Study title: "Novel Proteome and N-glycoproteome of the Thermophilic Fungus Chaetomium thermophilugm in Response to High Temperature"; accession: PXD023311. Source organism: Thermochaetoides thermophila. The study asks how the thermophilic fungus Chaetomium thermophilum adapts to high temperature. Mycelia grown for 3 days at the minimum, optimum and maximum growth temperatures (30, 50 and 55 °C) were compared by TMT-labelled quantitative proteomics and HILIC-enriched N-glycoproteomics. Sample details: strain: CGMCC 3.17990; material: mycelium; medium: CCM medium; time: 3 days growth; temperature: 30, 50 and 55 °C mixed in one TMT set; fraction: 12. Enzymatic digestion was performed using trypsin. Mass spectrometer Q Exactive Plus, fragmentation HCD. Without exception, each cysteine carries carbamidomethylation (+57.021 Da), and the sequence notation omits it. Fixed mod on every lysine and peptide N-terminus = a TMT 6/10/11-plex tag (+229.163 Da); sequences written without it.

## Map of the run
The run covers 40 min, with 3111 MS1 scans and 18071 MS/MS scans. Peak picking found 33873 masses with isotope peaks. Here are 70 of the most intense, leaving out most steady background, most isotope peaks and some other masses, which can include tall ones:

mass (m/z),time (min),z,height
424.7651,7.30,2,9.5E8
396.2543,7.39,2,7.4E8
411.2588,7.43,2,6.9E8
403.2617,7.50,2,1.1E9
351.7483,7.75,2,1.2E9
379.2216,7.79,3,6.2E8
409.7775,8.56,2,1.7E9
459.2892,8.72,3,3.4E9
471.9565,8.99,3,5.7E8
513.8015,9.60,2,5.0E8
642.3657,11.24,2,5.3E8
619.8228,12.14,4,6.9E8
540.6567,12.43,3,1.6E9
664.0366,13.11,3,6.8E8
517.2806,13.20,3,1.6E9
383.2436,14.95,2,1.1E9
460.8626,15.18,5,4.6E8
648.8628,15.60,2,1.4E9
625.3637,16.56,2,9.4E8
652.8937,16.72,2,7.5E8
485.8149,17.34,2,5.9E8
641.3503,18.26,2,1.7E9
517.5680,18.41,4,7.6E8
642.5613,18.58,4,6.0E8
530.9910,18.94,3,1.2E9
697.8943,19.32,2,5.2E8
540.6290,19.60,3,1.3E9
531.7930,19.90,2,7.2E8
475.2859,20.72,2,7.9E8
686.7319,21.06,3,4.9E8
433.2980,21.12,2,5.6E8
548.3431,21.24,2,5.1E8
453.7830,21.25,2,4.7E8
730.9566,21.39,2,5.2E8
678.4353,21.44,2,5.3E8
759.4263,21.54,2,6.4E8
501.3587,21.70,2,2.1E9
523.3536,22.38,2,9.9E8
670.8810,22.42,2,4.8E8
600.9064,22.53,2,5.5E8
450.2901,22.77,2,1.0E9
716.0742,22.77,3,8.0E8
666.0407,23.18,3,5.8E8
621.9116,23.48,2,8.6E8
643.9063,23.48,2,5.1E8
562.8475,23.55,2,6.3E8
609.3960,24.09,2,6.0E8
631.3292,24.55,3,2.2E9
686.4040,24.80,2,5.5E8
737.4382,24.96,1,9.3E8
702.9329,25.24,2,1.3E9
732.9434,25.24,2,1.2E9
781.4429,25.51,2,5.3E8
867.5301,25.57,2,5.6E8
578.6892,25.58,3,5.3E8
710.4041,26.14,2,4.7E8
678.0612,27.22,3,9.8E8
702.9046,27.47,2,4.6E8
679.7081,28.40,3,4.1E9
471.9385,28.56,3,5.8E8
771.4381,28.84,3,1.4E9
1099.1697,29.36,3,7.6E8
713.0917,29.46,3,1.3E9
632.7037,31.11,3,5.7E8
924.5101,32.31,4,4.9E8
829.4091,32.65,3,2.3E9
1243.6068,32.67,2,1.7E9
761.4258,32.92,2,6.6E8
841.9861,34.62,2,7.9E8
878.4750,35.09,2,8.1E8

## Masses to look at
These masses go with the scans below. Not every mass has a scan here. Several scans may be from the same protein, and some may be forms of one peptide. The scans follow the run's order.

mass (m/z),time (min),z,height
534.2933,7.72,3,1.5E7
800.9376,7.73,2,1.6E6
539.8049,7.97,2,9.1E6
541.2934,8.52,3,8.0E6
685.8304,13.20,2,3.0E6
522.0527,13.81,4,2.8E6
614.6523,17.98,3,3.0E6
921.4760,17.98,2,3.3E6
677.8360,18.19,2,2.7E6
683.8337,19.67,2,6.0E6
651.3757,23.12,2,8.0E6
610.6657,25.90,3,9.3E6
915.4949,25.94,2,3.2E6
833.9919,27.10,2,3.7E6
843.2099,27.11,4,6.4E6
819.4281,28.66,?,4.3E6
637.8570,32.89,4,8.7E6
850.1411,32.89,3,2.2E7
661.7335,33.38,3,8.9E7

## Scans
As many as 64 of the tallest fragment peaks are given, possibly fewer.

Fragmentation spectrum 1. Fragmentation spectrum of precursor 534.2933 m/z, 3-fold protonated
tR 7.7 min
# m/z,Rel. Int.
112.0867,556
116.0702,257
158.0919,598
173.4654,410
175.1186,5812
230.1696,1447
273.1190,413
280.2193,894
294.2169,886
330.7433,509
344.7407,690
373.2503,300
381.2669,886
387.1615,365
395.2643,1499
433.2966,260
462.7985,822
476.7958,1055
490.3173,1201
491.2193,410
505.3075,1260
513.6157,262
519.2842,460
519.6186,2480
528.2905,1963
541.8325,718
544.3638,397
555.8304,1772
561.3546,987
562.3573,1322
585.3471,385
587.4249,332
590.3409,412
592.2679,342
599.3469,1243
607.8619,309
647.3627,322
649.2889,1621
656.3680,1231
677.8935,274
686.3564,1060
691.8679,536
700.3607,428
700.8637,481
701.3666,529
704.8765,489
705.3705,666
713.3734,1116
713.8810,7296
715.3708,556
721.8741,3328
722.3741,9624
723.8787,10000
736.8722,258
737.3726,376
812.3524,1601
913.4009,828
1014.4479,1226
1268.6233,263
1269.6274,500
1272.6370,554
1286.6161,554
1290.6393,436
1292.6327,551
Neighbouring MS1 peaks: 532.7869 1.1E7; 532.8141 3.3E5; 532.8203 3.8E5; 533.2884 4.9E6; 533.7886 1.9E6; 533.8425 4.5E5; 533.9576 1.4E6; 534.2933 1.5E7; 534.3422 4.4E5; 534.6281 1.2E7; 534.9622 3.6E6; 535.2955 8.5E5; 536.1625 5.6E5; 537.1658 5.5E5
Peptide candidates:
1. KTTYGTSNDR	99%
Protein: Translation initiation factor 4B-like protein (CTHT_0026950, G0S6U9, Chaetomium thermophilum)
Marked peaks: 112.0867: imm R-17 | 158.0919: y1-17 | 175.1186: y1 | 230.1696: intact tag | 273.1190: y2-17 | 294.2169: b1^2 | 344.7407: b2^2 | 387.1615: y3-17 | 395.2643: b3^2 | 476.7958: b4^2 | 491.2193: y4 | 505.3075: b5^2 | 528.2905: p-18^3 | 555.8304: b6^2 | 587.4249: b1 | 590.3409: b7-18^2 | 592.2679: y5 | 599.3469: b7^2 | 647.3627: b8-18^2 | 649.2889: y6 | 656.3680: b8^2 | 704.8765: b9-18^2 | 705.3705: b9-17^2 | 713.8810: b9^2 | 812.3524: y7 | 913.4009: y8 | 1014.4479: y9

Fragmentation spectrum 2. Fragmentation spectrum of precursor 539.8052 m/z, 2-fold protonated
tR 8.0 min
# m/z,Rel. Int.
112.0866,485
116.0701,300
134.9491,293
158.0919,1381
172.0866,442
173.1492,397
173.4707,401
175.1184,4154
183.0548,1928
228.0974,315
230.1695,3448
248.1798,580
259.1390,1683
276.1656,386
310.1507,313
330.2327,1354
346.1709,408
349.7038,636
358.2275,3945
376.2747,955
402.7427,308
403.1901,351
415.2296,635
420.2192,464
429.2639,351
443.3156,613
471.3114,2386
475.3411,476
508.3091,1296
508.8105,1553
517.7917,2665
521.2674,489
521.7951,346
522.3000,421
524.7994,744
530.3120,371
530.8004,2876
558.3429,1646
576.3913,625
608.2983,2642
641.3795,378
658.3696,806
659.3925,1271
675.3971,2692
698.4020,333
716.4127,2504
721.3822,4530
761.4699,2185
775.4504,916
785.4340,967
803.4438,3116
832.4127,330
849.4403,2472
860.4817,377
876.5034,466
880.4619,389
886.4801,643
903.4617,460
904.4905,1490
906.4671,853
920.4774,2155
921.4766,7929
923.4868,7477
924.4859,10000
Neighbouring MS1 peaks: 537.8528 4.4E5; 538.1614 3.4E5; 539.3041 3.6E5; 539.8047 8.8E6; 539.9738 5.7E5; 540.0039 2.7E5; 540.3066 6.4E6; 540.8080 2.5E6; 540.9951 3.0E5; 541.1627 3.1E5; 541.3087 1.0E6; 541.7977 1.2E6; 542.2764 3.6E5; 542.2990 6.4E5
Peptide candidates:
1. QISTGSTR	99%
Protein: Replication protein A subunit (CTHT_0051760, G0SDH1, Chaetomium thermophilum)
Marked peaks: 112.0866: imm R-17 | 158.0919: y1-17 | 175.1184: y1 | 230.1695: intact tag | 259.1390: y2-17 | 276.1656: y2 | 330.2327: a1 | 346.1709: y3-17 | 358.2275: b1 | 403.1901: y4-17 | 420.2192: y4 | 443.3156: a2 | 471.3114: b2 | 521.2674: y5 | 530.8004: p-18^2 | 558.3429: b3 | 608.2983: y6 | 641.3795: b4-18 | 659.3925: b4 | 698.4020: b5-18 | 716.4127: b5 | 721.3822: y7 | 775.4504: a6 | 785.4340: b6-18 | 803.4438: b6 | 886.4801: b7-18 | 904.4905: b7

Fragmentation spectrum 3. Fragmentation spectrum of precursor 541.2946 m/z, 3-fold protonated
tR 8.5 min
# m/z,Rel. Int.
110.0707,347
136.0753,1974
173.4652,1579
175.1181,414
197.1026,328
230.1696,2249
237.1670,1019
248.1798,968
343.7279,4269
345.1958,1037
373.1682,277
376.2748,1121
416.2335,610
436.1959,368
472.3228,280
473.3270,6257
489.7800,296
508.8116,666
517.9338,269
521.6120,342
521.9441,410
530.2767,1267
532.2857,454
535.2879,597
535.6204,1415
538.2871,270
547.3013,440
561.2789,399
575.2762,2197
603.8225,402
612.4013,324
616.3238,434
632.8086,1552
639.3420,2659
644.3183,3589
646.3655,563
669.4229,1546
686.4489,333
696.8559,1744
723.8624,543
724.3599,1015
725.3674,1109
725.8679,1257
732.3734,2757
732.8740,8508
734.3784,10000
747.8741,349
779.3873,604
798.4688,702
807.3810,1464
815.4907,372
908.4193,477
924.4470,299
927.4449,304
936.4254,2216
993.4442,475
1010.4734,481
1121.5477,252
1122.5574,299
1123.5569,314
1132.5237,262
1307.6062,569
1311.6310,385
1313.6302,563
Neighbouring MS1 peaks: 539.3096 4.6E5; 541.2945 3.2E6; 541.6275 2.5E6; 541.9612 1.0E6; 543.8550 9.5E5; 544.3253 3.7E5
Peptide candidates:
1. DANNYEGRPK	99%
Protein: RNA-binding protein rnp24-like protein (CTHT_0062810, G0SE82, Chaetomium thermophilum)
Marked peaks: 136.0753: imm Y | 230.1696: intact tag | 237.1670: y2^2 | 343.7279: y4^2 | 345.1958: b1 | 376.2748: y1 | 416.2335: b2 | 473.3270: y2 | 489.7800: y6^2 | 530.2767: b3 | 535.2879: p-18^3 | 535.6204: p-17^3 | 538.2871: y7-17^2 | 575.2762: b8^2 | 603.8225: y8^2 | 612.4013: y3-17 | 616.3238: a4 | 639.3420: y9^2 | 644.3183: b4 | 669.4229: y4-17 | 686.4489: y4 | 779.3873: a5 | 798.4688: y5-17 | 807.3810: b5 | 815.4907: y5 | 936.4254: b6 | 993.4442: b7 | 1132.5237: b8-17

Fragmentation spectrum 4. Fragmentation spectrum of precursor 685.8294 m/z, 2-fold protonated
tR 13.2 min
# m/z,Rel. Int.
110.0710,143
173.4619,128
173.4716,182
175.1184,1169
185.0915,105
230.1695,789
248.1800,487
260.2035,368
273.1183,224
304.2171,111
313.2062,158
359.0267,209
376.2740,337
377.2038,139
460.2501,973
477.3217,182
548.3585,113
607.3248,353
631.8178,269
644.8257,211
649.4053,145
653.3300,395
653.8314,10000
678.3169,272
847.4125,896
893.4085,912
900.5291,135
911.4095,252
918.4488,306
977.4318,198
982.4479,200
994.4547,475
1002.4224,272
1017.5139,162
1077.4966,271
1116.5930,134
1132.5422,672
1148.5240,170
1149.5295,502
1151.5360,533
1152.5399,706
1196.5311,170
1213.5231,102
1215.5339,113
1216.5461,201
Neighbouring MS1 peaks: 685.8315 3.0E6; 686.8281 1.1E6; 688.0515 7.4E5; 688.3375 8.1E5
Peptide candidates:
1. M(ox)TGFNDAVDR	99%
Protein: Replication protein A subunit (CTHT_0051760, G0SDH1, Chaetomium thermophilum)
Marked peaks: 175.1184: y1 | 230.1695: intact tag | 273.1183: y2-17 | 377.2038: b1 | 460.2501: y4 | 653.8314: p-64^2 | 847.4125: b6-64 | 893.4085: y8 | 911.4095: b6 | 918.4488: b7-64 | 977.4318: y9-17 | 982.4479: b7 | 994.4547: y9 | 1017.5139: b8-64 | 1132.5422: b9-64 | 1196.5311: b9

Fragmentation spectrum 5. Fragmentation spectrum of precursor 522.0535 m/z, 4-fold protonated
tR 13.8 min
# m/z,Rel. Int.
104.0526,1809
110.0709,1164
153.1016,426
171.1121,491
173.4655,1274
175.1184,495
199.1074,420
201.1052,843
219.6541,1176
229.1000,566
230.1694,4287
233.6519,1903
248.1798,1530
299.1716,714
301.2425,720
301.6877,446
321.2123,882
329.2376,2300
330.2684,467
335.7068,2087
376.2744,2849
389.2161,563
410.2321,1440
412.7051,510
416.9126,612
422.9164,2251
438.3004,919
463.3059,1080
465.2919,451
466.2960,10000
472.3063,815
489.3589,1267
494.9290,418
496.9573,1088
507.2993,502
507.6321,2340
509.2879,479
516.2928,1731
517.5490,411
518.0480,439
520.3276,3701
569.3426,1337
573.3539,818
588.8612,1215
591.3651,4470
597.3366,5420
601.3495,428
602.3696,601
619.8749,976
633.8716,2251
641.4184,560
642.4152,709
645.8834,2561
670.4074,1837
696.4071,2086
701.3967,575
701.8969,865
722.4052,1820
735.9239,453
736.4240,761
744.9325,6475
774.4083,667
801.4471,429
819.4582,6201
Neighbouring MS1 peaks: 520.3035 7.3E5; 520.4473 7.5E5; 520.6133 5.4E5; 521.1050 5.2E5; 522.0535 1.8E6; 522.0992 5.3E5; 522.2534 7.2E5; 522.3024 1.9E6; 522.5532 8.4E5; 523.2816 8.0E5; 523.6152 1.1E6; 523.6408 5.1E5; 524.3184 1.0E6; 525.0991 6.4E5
Peptide candidates:
1. VHMPTNKPMAGSK	99%
Protein: RNA-binding protein rnp24-like protein (CTHT_0062810, G0SE82, Chaetomium thermophilum)
Marked peaks: 104.0526: imm M | 110.0709: imm H | 171.1121: internal PT-28 | 199.1074: internal PT | 201.1052: internal MP-28 | 229.1000: internal MP | 230.1694: intact tag | 233.6519: b2^2 | 299.1716: b3^2 | 301.2425: a1 | 329.2376: b1 | 376.2744: y1 | 389.2161: b5-18^2 | 410.2321: y6^2 | 422.9164: b7^3 | 438.3004: a2 | 463.3059: y2 | 466.2960: b2 | 472.3063: internal NK | 496.9573: y10^3 | 517.5490: p-18^4 | 520.3276: y3 | 569.3426: a3 | 573.3539: y4-18 | 588.8612: y7^2 | 591.3651: y4 | 597.3366: b3 | 633.8716: b7^2 | 645.8834: y8^2 | 670.4074: internal PTNK | 696.4071: y9^2 | 722.4052: y5 | 735.9239: y10-18^2 | 736.4240: y10-17^2 | 744.9325: y10^2 | 801.4471: y6-18 | 819.4582: y6

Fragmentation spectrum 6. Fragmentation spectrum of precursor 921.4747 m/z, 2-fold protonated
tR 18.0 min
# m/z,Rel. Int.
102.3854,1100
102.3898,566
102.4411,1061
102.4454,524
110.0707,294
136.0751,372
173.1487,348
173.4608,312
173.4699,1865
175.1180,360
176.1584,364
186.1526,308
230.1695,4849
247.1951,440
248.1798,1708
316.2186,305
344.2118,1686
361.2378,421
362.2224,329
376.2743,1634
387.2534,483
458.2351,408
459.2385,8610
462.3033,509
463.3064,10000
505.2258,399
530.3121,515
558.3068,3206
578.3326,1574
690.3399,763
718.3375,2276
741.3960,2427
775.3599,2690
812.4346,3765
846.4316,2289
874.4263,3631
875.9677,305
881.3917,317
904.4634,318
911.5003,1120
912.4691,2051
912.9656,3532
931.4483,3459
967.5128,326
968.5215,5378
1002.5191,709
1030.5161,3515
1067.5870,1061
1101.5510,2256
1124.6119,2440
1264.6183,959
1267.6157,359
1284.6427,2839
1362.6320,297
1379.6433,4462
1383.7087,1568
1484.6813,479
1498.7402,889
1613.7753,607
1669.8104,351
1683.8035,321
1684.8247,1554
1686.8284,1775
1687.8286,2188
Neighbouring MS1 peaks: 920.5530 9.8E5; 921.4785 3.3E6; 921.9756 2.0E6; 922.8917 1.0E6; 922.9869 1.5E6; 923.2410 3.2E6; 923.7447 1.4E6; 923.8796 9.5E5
Peptide candidates:
1. NDVCGVGVAYDSK	99%
Protein: P/Homo B domain-containing protein (CTHT_0073410, G0SHU5, Chaetomium thermophilum)
Marked peaks: 136.0751: imm Y | 230.1695: intact tag | 316.2186: a1 | 344.2118: b1 | 376.2743: y1 | 459.2385: b2 | 463.3064: y2 | 530.3121: a3 | 558.3068: b3 | 578.3326: y3 | 690.3399: a4 | 718.3375: b4 | 741.3960: y4 | 775.3599: b5 | 812.4346: y5 | 846.4316: a6 | 874.4263: b6 | 911.5003: y6 | 912.4691: p-18^2 | 912.9656: p-17^2 | 931.4483: b7 | 968.5215: y7 | 1002.5191: a8 | 1030.5161: b8 | 1067.5870: y8 | 1101.5510: b9 | 1124.6119: y9 | 1264.6183: b10 | 1267.6157: y10-17 | 1284.6427: y10 | 1379.6433: b11 | 1383.7087: y11 | 1498.7402: y12

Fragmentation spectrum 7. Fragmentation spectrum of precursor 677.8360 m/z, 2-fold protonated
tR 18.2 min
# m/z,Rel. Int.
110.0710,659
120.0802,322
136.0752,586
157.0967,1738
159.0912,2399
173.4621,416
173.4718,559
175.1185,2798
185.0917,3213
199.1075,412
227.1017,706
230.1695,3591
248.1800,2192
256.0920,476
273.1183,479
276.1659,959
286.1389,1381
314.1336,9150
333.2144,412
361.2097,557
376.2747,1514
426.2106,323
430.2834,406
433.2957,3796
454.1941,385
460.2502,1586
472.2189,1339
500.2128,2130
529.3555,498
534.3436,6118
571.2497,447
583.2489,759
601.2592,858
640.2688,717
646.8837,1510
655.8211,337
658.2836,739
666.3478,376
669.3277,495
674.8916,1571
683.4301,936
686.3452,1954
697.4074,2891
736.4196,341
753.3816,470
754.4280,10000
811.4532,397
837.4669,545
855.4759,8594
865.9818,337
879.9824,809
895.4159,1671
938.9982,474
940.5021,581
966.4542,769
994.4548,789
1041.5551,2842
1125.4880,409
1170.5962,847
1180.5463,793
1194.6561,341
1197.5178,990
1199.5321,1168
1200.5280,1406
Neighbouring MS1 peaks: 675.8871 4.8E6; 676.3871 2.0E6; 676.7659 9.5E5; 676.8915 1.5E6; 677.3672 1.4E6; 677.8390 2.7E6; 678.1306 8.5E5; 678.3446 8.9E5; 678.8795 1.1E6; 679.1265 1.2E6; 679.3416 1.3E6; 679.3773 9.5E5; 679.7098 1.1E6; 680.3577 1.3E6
Compared with scan 4, this peptide measures about 15.99 Da lighter. Recurring here: that scan's y1, y4 and y9. Moved by the same mass: that scan's b1 to 361.2097, b6 to 895.4159, b7 to 966.4542, b9 to 1180.5463.
Peptide candidates:
1. MTGFNDAVDR	90%
Protein: Replication protein A subunit (CTHT_0051760, G0SDH1, Chaetomium thermophilum)
Marked peaks: 120.0802: imm F | 175.1185: y1 | 230.1695: intact tag | 273.1183: y2-17 | 333.2144: a1 | 361.2097: b1 | 460.2502: y4 | 666.3478: b4 | 895.4159: b6 | 966.4542: b7 | 994.4548: y9 | 1180.5463: b9

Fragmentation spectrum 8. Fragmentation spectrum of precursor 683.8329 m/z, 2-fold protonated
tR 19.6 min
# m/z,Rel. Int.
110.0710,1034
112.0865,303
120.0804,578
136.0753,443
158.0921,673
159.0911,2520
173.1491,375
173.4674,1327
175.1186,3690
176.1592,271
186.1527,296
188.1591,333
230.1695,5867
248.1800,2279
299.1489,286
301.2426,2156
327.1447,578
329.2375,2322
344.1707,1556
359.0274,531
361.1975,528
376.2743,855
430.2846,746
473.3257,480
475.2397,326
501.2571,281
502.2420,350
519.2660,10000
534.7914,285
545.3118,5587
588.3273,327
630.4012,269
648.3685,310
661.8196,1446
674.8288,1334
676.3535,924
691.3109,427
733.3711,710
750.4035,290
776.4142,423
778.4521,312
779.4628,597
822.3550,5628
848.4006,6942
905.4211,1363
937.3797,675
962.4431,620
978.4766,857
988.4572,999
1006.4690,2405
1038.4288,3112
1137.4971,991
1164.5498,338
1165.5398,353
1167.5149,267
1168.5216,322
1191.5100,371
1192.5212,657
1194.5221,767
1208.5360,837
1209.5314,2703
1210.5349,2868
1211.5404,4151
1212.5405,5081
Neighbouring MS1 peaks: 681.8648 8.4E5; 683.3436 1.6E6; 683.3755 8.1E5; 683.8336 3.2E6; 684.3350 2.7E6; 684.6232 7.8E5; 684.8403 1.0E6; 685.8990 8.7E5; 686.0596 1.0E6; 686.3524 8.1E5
Peptide candidates:
1. VTDMGDGTWR	99%
Protein: Replication protein A subunit (CTHT_0051760, G0SDH1, Chaetomium thermophilum)
Marked peaks: 112.0865: imm R-17 | 158.0921: y1-17 | 159.0911: imm W | 175.1186: y1 | 230.1695: intact tag | 301.2426: a1 | 329.2375: b1 | 344.1707: y2-17 | 361.1975: y2 | 430.2846: b2 | 501.2571: y4-18 | 502.2420: y4-17 | 519.2660: y4 | 545.3118: b3 | 674.8288: p-18^2 | 676.3535: b4 | 691.3109: y6 | 733.3711: b5 | 822.3550: y7 | 848.4006: b6 | 905.4211: b7 | 937.3797: y8 | 978.4766: a8 | 988.4572: b8-18 | 1006.4690: b8 | 1038.4288: y9

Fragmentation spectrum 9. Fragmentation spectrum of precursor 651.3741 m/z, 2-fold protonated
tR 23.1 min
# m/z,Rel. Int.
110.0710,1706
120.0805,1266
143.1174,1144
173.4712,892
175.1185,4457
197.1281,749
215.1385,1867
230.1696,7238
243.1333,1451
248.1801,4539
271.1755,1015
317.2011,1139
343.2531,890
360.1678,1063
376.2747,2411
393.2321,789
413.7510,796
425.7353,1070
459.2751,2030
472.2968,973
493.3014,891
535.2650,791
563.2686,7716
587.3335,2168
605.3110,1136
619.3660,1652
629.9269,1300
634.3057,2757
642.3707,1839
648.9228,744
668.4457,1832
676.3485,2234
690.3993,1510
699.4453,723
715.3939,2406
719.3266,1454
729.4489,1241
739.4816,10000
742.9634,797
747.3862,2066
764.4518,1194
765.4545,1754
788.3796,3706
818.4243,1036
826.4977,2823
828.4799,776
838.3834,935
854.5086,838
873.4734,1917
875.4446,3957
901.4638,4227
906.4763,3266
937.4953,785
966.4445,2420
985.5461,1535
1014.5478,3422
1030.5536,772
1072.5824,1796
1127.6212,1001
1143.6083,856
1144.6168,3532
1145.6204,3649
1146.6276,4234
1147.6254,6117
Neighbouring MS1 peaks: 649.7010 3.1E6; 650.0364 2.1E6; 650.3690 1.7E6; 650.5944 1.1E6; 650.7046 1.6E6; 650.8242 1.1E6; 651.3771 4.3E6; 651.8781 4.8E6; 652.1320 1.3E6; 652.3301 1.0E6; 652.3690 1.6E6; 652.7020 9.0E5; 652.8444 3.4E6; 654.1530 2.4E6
Peptide candidates:
1. SMDAPGILIR	99%
Protein: P/Homo B domain-containing protein (CTHT_0073410, G0SHU5, Chaetomium thermophilum)
Marked peaks: 175.1185: y1 | 230.1696: intact tag | 271.1755: y2-17 | 317.2011: b1 | 563.2686: b3 | 634.3057: b4 | 642.3707: p-18^2 | 668.4457: y6 | 739.4816: y7 | 788.3796: b6 | 854.5086: y8 | 873.4734: a7 | 901.4638: b7 | 985.5461: y9 | 1014.5478: b8 | 1127.6212: b9

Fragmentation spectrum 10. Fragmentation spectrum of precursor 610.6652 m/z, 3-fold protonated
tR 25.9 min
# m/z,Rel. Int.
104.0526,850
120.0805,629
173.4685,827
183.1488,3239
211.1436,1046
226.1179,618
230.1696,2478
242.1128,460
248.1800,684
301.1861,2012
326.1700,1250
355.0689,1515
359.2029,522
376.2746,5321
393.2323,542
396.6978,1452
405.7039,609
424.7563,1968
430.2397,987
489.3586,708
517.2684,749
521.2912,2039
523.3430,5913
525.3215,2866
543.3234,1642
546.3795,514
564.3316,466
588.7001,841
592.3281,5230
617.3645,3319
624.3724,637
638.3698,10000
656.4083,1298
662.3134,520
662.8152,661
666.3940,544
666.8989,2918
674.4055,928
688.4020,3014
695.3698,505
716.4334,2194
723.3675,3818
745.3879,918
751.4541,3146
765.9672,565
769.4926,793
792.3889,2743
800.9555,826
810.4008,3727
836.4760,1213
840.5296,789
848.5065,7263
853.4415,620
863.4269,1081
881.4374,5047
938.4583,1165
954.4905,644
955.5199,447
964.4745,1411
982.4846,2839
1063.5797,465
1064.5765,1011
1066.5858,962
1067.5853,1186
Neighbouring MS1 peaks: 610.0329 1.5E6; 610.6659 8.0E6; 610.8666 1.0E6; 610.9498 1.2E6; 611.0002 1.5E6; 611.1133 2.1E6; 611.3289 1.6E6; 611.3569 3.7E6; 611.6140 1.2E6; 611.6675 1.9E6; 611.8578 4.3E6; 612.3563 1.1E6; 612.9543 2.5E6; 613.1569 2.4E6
Peptide candidates:
1. YQAMSATPIDFK	99%
Protein: Replication protein A subunit (CTHT_0051760, G0SDH1, Chaetomium thermophilum)
Marked peaks: 104.0526: imm M | 120.0805: imm F | 183.1488: internal PI-28 | 211.1436: internal PI | 230.1696: intact tag | 326.1700: internal PID | 376.2746: y1 | 393.2323: b1 | 424.7563: y5^2 | 521.2912: b2 | 523.3430: y2 | 564.3316: a3 | 592.3281: b3 | 638.3698: y3 | 695.3698: a4 | 723.3675: b4 | 751.4541: y4 | 792.3889: b5-18 | 810.4008: b5 | 848.5065: y5 | 853.4415: a6 | 863.4269: b6-18 | 881.4374: b6 | 954.4905: a7 | 964.4745: b7-18 | 982.4846: b7

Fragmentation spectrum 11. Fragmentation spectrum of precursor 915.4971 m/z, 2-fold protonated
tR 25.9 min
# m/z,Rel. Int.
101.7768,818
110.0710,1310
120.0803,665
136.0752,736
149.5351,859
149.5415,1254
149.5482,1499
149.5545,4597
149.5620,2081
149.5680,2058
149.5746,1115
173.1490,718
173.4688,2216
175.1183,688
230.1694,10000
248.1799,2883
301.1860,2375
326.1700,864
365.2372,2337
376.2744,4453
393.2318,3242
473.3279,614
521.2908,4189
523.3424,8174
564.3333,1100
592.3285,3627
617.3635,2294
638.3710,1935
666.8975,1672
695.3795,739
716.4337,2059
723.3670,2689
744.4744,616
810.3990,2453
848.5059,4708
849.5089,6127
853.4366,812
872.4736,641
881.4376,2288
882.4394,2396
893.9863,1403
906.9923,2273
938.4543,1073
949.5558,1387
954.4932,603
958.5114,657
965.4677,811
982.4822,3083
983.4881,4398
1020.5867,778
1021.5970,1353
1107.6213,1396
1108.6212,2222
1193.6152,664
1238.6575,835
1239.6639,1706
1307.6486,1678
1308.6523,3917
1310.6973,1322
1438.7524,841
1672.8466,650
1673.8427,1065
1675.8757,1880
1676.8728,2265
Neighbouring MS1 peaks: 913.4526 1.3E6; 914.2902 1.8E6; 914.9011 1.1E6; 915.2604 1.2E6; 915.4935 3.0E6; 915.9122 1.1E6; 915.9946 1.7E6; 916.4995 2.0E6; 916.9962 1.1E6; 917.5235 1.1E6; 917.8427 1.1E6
Same neutral mass as scan 10, at another charge and at about the same time. Shared peaks include scan 10's b4, b5, b6, b7, y1, y2, y3 and y5.
Peptide candidates:
1. YQAMSATPIDFK	99%
Protein: Replication protein A subunit (CTHT_0051760, G0SDH1, Chaetomium thermophilum)
Marked peaks: 120.0803: imm F | 136.0752: imm Y | 230.1694: intact tag | 326.1700: internal PID | 365.2372: a1 | 376.2744: y1 | 393.2318: b1 | 521.2908: b2 | 523.3424: y2 | 564.3333: a3 | 592.3285: b3 | 638.3710: y3 | 723.3670: b4 | 810.3990: b5 | 848.5059: y5 | 853.4366: a6 | 881.4376: b6 | 882.4394: b6+i | 949.5558: y6 | 954.4932: a7 | 982.4822: b7 | 1020.5867: y7 | 1107.6213: y8 | 1238.6575: y9 | 1307.6486: b10

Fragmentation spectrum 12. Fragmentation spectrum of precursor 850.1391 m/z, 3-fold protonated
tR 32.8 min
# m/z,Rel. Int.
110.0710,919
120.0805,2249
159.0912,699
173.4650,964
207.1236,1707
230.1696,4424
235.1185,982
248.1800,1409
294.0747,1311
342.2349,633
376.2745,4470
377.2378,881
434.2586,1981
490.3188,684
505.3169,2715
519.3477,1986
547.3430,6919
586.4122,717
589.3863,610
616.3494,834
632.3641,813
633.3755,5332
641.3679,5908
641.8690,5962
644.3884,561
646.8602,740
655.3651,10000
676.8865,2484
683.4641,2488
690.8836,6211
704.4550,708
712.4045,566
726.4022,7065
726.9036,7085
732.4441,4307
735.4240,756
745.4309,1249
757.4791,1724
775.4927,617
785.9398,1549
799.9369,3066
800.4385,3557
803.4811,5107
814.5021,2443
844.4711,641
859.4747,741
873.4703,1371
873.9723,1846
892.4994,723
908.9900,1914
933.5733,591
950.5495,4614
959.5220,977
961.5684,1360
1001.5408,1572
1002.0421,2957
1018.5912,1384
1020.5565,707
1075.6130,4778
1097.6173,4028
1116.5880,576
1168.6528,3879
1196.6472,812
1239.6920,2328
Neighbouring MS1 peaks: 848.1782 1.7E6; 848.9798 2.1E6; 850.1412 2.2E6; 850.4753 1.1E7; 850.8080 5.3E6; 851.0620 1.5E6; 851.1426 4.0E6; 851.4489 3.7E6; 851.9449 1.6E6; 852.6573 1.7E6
Peptide candidates:
1. FGIPLGFGGPHAAFFAVQEK	99%
Protein: Glycine cleavage system P protein (CTHT_0010930, G0S0R1, Chaetomium thermophilum)
Marked peaks: 110.0710: imm H | 120.0805: imm F | 207.1236: internal PH-28 | 230.1696: intact tag | 235.1185: internal PH | 376.2745: y1 | 377.2378: b1 | 434.2586: b2 | 505.3169: y2 | 519.3477: a3 | 547.3430: b3 | 616.3494: y3-17 | 633.3755: y3 | 655.3651: b11^2 | 690.8836: b12^2 | 726.4022: b13^2 | 726.9036: b13^2+i | 732.4441: y4 | 757.4791: b5 | 799.9369: b14^2 | 800.4385: b14^2+i | 803.4811: y5 | 814.5021: b6 | 844.4711: p-17^3 | 873.4703: b15^2 | 873.9723: b15^2+i | 908.9900: b16^2 | 933.5733: a7 | 950.5495: y6 | 961.5684: b7 | 1001.5408: y17^2 | 1002.0421: y17^2+i | 1018.5912: b8 | 1075.6130: b9 | 1097.6173: y7 | 1168.6528: y8 | 1239.6920: y9

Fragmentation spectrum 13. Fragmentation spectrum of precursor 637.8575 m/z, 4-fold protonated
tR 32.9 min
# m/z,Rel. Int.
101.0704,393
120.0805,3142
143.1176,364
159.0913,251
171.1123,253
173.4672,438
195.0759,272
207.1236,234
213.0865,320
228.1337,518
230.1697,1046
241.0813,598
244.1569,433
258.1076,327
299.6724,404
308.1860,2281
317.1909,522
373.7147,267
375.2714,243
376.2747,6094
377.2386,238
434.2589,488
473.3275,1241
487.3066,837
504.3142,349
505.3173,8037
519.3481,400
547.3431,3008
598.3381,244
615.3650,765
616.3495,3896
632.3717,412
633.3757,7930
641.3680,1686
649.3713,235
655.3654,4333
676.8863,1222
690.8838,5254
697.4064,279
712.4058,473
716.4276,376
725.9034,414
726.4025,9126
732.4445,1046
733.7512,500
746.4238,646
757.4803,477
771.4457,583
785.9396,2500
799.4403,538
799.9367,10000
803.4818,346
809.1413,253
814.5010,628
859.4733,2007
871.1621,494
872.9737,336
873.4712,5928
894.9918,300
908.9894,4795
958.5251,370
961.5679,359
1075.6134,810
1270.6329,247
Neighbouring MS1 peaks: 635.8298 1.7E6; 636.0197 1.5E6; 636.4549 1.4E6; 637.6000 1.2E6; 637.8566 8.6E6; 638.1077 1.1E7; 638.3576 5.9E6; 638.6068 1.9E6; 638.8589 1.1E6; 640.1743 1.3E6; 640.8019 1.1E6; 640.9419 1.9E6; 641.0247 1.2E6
Same neutral mass as scan 12, at another charge and at about the same time. Shared peaks include scan 12's b14^2, b15^2, b16^2, y1, y2, y3, y4 and y5.
Peptide candidates:
1. FGIPLGFGGPHAAFFAVQEK	99%
Protein: Glycine cleavage system P protein (CTHT_0010930, G0S0R1, Chaetomium thermophilum)
Marked peaks: 101.0704: imm Q | 120.0805: imm F | 143.1176: internal GI-28 | 171.1123: internal GI | 228.1337: internal VQ | 230.1697: intact tag | 244.1569: y2-18^2 | 258.1076: internal QE | 308.1860: y3-18^2 | 317.1909: y3^2 | 376.2747: y1 | 377.2386: b1 | 434.2589: b2 | 487.3066: y2-18 | 505.3173: y2 | 519.3481: a3 | 547.3431: b3 | 615.3650: y3-18 | 616.3495: y3-17 | 633.3757: y3 | 655.3654: b11^2 | 690.8838: b12^2 | 726.4025: b13^2 | 732.4445: y4 | 757.4803: b5 | 799.9367: b14^2 | 803.4818: y5 | 814.5010: b6 | 873.4712: b15^2 | 908.9894: b16^2 | 958.5251: b17^2 | 961.5679: b7 | 1075.6134: b9

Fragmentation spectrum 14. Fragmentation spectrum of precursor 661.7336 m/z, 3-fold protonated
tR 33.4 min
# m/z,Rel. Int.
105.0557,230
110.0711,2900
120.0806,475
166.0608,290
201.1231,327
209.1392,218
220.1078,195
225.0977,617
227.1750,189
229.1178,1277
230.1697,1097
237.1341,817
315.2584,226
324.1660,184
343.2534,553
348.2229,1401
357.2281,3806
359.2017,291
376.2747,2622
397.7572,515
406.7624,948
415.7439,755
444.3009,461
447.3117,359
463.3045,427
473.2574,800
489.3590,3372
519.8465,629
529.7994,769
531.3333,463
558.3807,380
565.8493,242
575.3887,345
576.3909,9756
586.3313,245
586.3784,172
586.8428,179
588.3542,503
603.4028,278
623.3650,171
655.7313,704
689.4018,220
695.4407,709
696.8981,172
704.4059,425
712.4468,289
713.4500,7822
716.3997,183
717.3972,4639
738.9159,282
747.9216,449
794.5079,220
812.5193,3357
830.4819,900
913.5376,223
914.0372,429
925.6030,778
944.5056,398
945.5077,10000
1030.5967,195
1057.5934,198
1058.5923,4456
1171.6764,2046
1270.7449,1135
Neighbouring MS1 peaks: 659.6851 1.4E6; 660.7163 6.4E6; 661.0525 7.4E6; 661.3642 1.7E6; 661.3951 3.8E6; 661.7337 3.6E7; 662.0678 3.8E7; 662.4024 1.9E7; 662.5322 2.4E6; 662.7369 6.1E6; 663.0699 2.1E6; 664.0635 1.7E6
Peptide candidates:
1. LTSGEIDIIVHSLK	99%
Protein: Porphobilinogen deaminase (CTHT_0027800, G0S786, Chaetomium thermophilum)
Marked peaks: 110.0711: imm H | 201.1231: internal SL | 209.1392: internal VH-28 | 225.0977: internal HS | 227.1750: internal II | 229.1178: internal ID | 230.1697: intact tag | 237.1341: internal VH | 315.2584: a1 | 324.1660: internal VHS | 343.2534: b1 | 348.2229: y4-18^2 | 357.2281: y4^2 | 376.2747: y1 | 397.7572: y5-18^2 | 406.7624: y5^2 | 444.3009: b2 | 463.3045: y6^2 | 489.3590: y2 | 519.8465: y7^2 | 531.3333: b3 | 558.3807: y3-18 | 576.3909: y3 | 588.3542: b4 | 655.7313: p-18^3 | 689.4018: a5 | 695.4407: y4-18 | 704.4059: b11^2 | 713.4500: y4 | 717.3972: b5 | 738.9159: b12-18^2 | 747.9216: b12^2 | 794.5079: y5-18 | 812.5193: y5 | 830.4819: b6 | 925.6030: y6 | 945.5077: b7 | 1030.5967: a8 | 1058.5923: b8 | 1171.6764: b9 | 1270.7449: b10

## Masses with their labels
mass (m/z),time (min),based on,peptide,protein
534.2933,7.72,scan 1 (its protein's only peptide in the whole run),KTTYGTSNDR,Translation initiation factor 4B-like protein (G0S6U9) (rests on one peptide)
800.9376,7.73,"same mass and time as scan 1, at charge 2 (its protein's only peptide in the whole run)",KTTYGTSNDR,Translation initiation factor 4B-like protein (G0S6U9) (rests on one peptide)
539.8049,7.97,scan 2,QISTGSTR,Replication protein A subunit (G0SDH1)
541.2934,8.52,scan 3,DANNYEGRPK,RNA-binding protein rnp24-like protein (G0SE82)
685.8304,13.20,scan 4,M(ox)TGFNDAVDR,Replication protein A subunit (G0SDH1)
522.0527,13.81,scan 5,VHMPTNKPMAGSK,RNA-binding protein rnp24-like protein (G0SE82)
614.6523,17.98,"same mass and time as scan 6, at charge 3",NDVCGVGVAYDSK,P/Homo B domain-containing protein (G0SHU5)
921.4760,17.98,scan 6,NDVCGVGVAYDSK,P/Homo B domain-containing protein (G0SHU5)
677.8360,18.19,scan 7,MTGFNDAVDR,Replication protein A subunit (G0SDH1)
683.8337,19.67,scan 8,VTDMGDGTWR,Replication protein A subunit (G0SDH1)
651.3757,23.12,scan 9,SMDAPGILIR,P/Homo B domain-containing protein (G0SHU5)
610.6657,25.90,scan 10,YQAMSATPIDFK,Replication protein A subunit (G0SDH1)
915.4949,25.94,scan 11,YQAMSATPIDFK,Replication protein A subunit (G0SDH1)
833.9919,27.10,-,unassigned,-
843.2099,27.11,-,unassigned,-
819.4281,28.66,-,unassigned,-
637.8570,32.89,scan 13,FGIPLGFGGPHAAFFAVQEK,Glycine cleavage system P protein (G0S0R1)
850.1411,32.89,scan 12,FGIPLGFGGPHAAFFAVQEK,Glycine cleavage system P protein (G0S0R1)
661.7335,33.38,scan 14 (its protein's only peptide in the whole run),LTSGEIDIIVHSLK,Porphobilinogen deaminase (G0S786) (rests on one peptide)

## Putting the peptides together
- Scans 2, 4, 7, 8, 10 and 11: 4 peptides of Replication protein A subunit (CTHT_0051760, G0SDH1, Chaetomium thermophilum). These scans cover residues 161-168, 235-244, 493-502 and 591-602 of its 617 residues.
- Scans 3 and 5: 2 peptides of RNA-binding protein rnp24-like protein (CTHT_0062810, G0SE82, Chaetomium thermophilum). These scans cover residues 127-139 and 178-187 of its 436 residues.
- Scans 6 and 9: 2 peptides of P/Homo B domain-containing protein (CTHT_0073410, G0SHU5, Chaetomium thermophilum). These scans cover residues 240-252 and 294-303 of its 864 residues.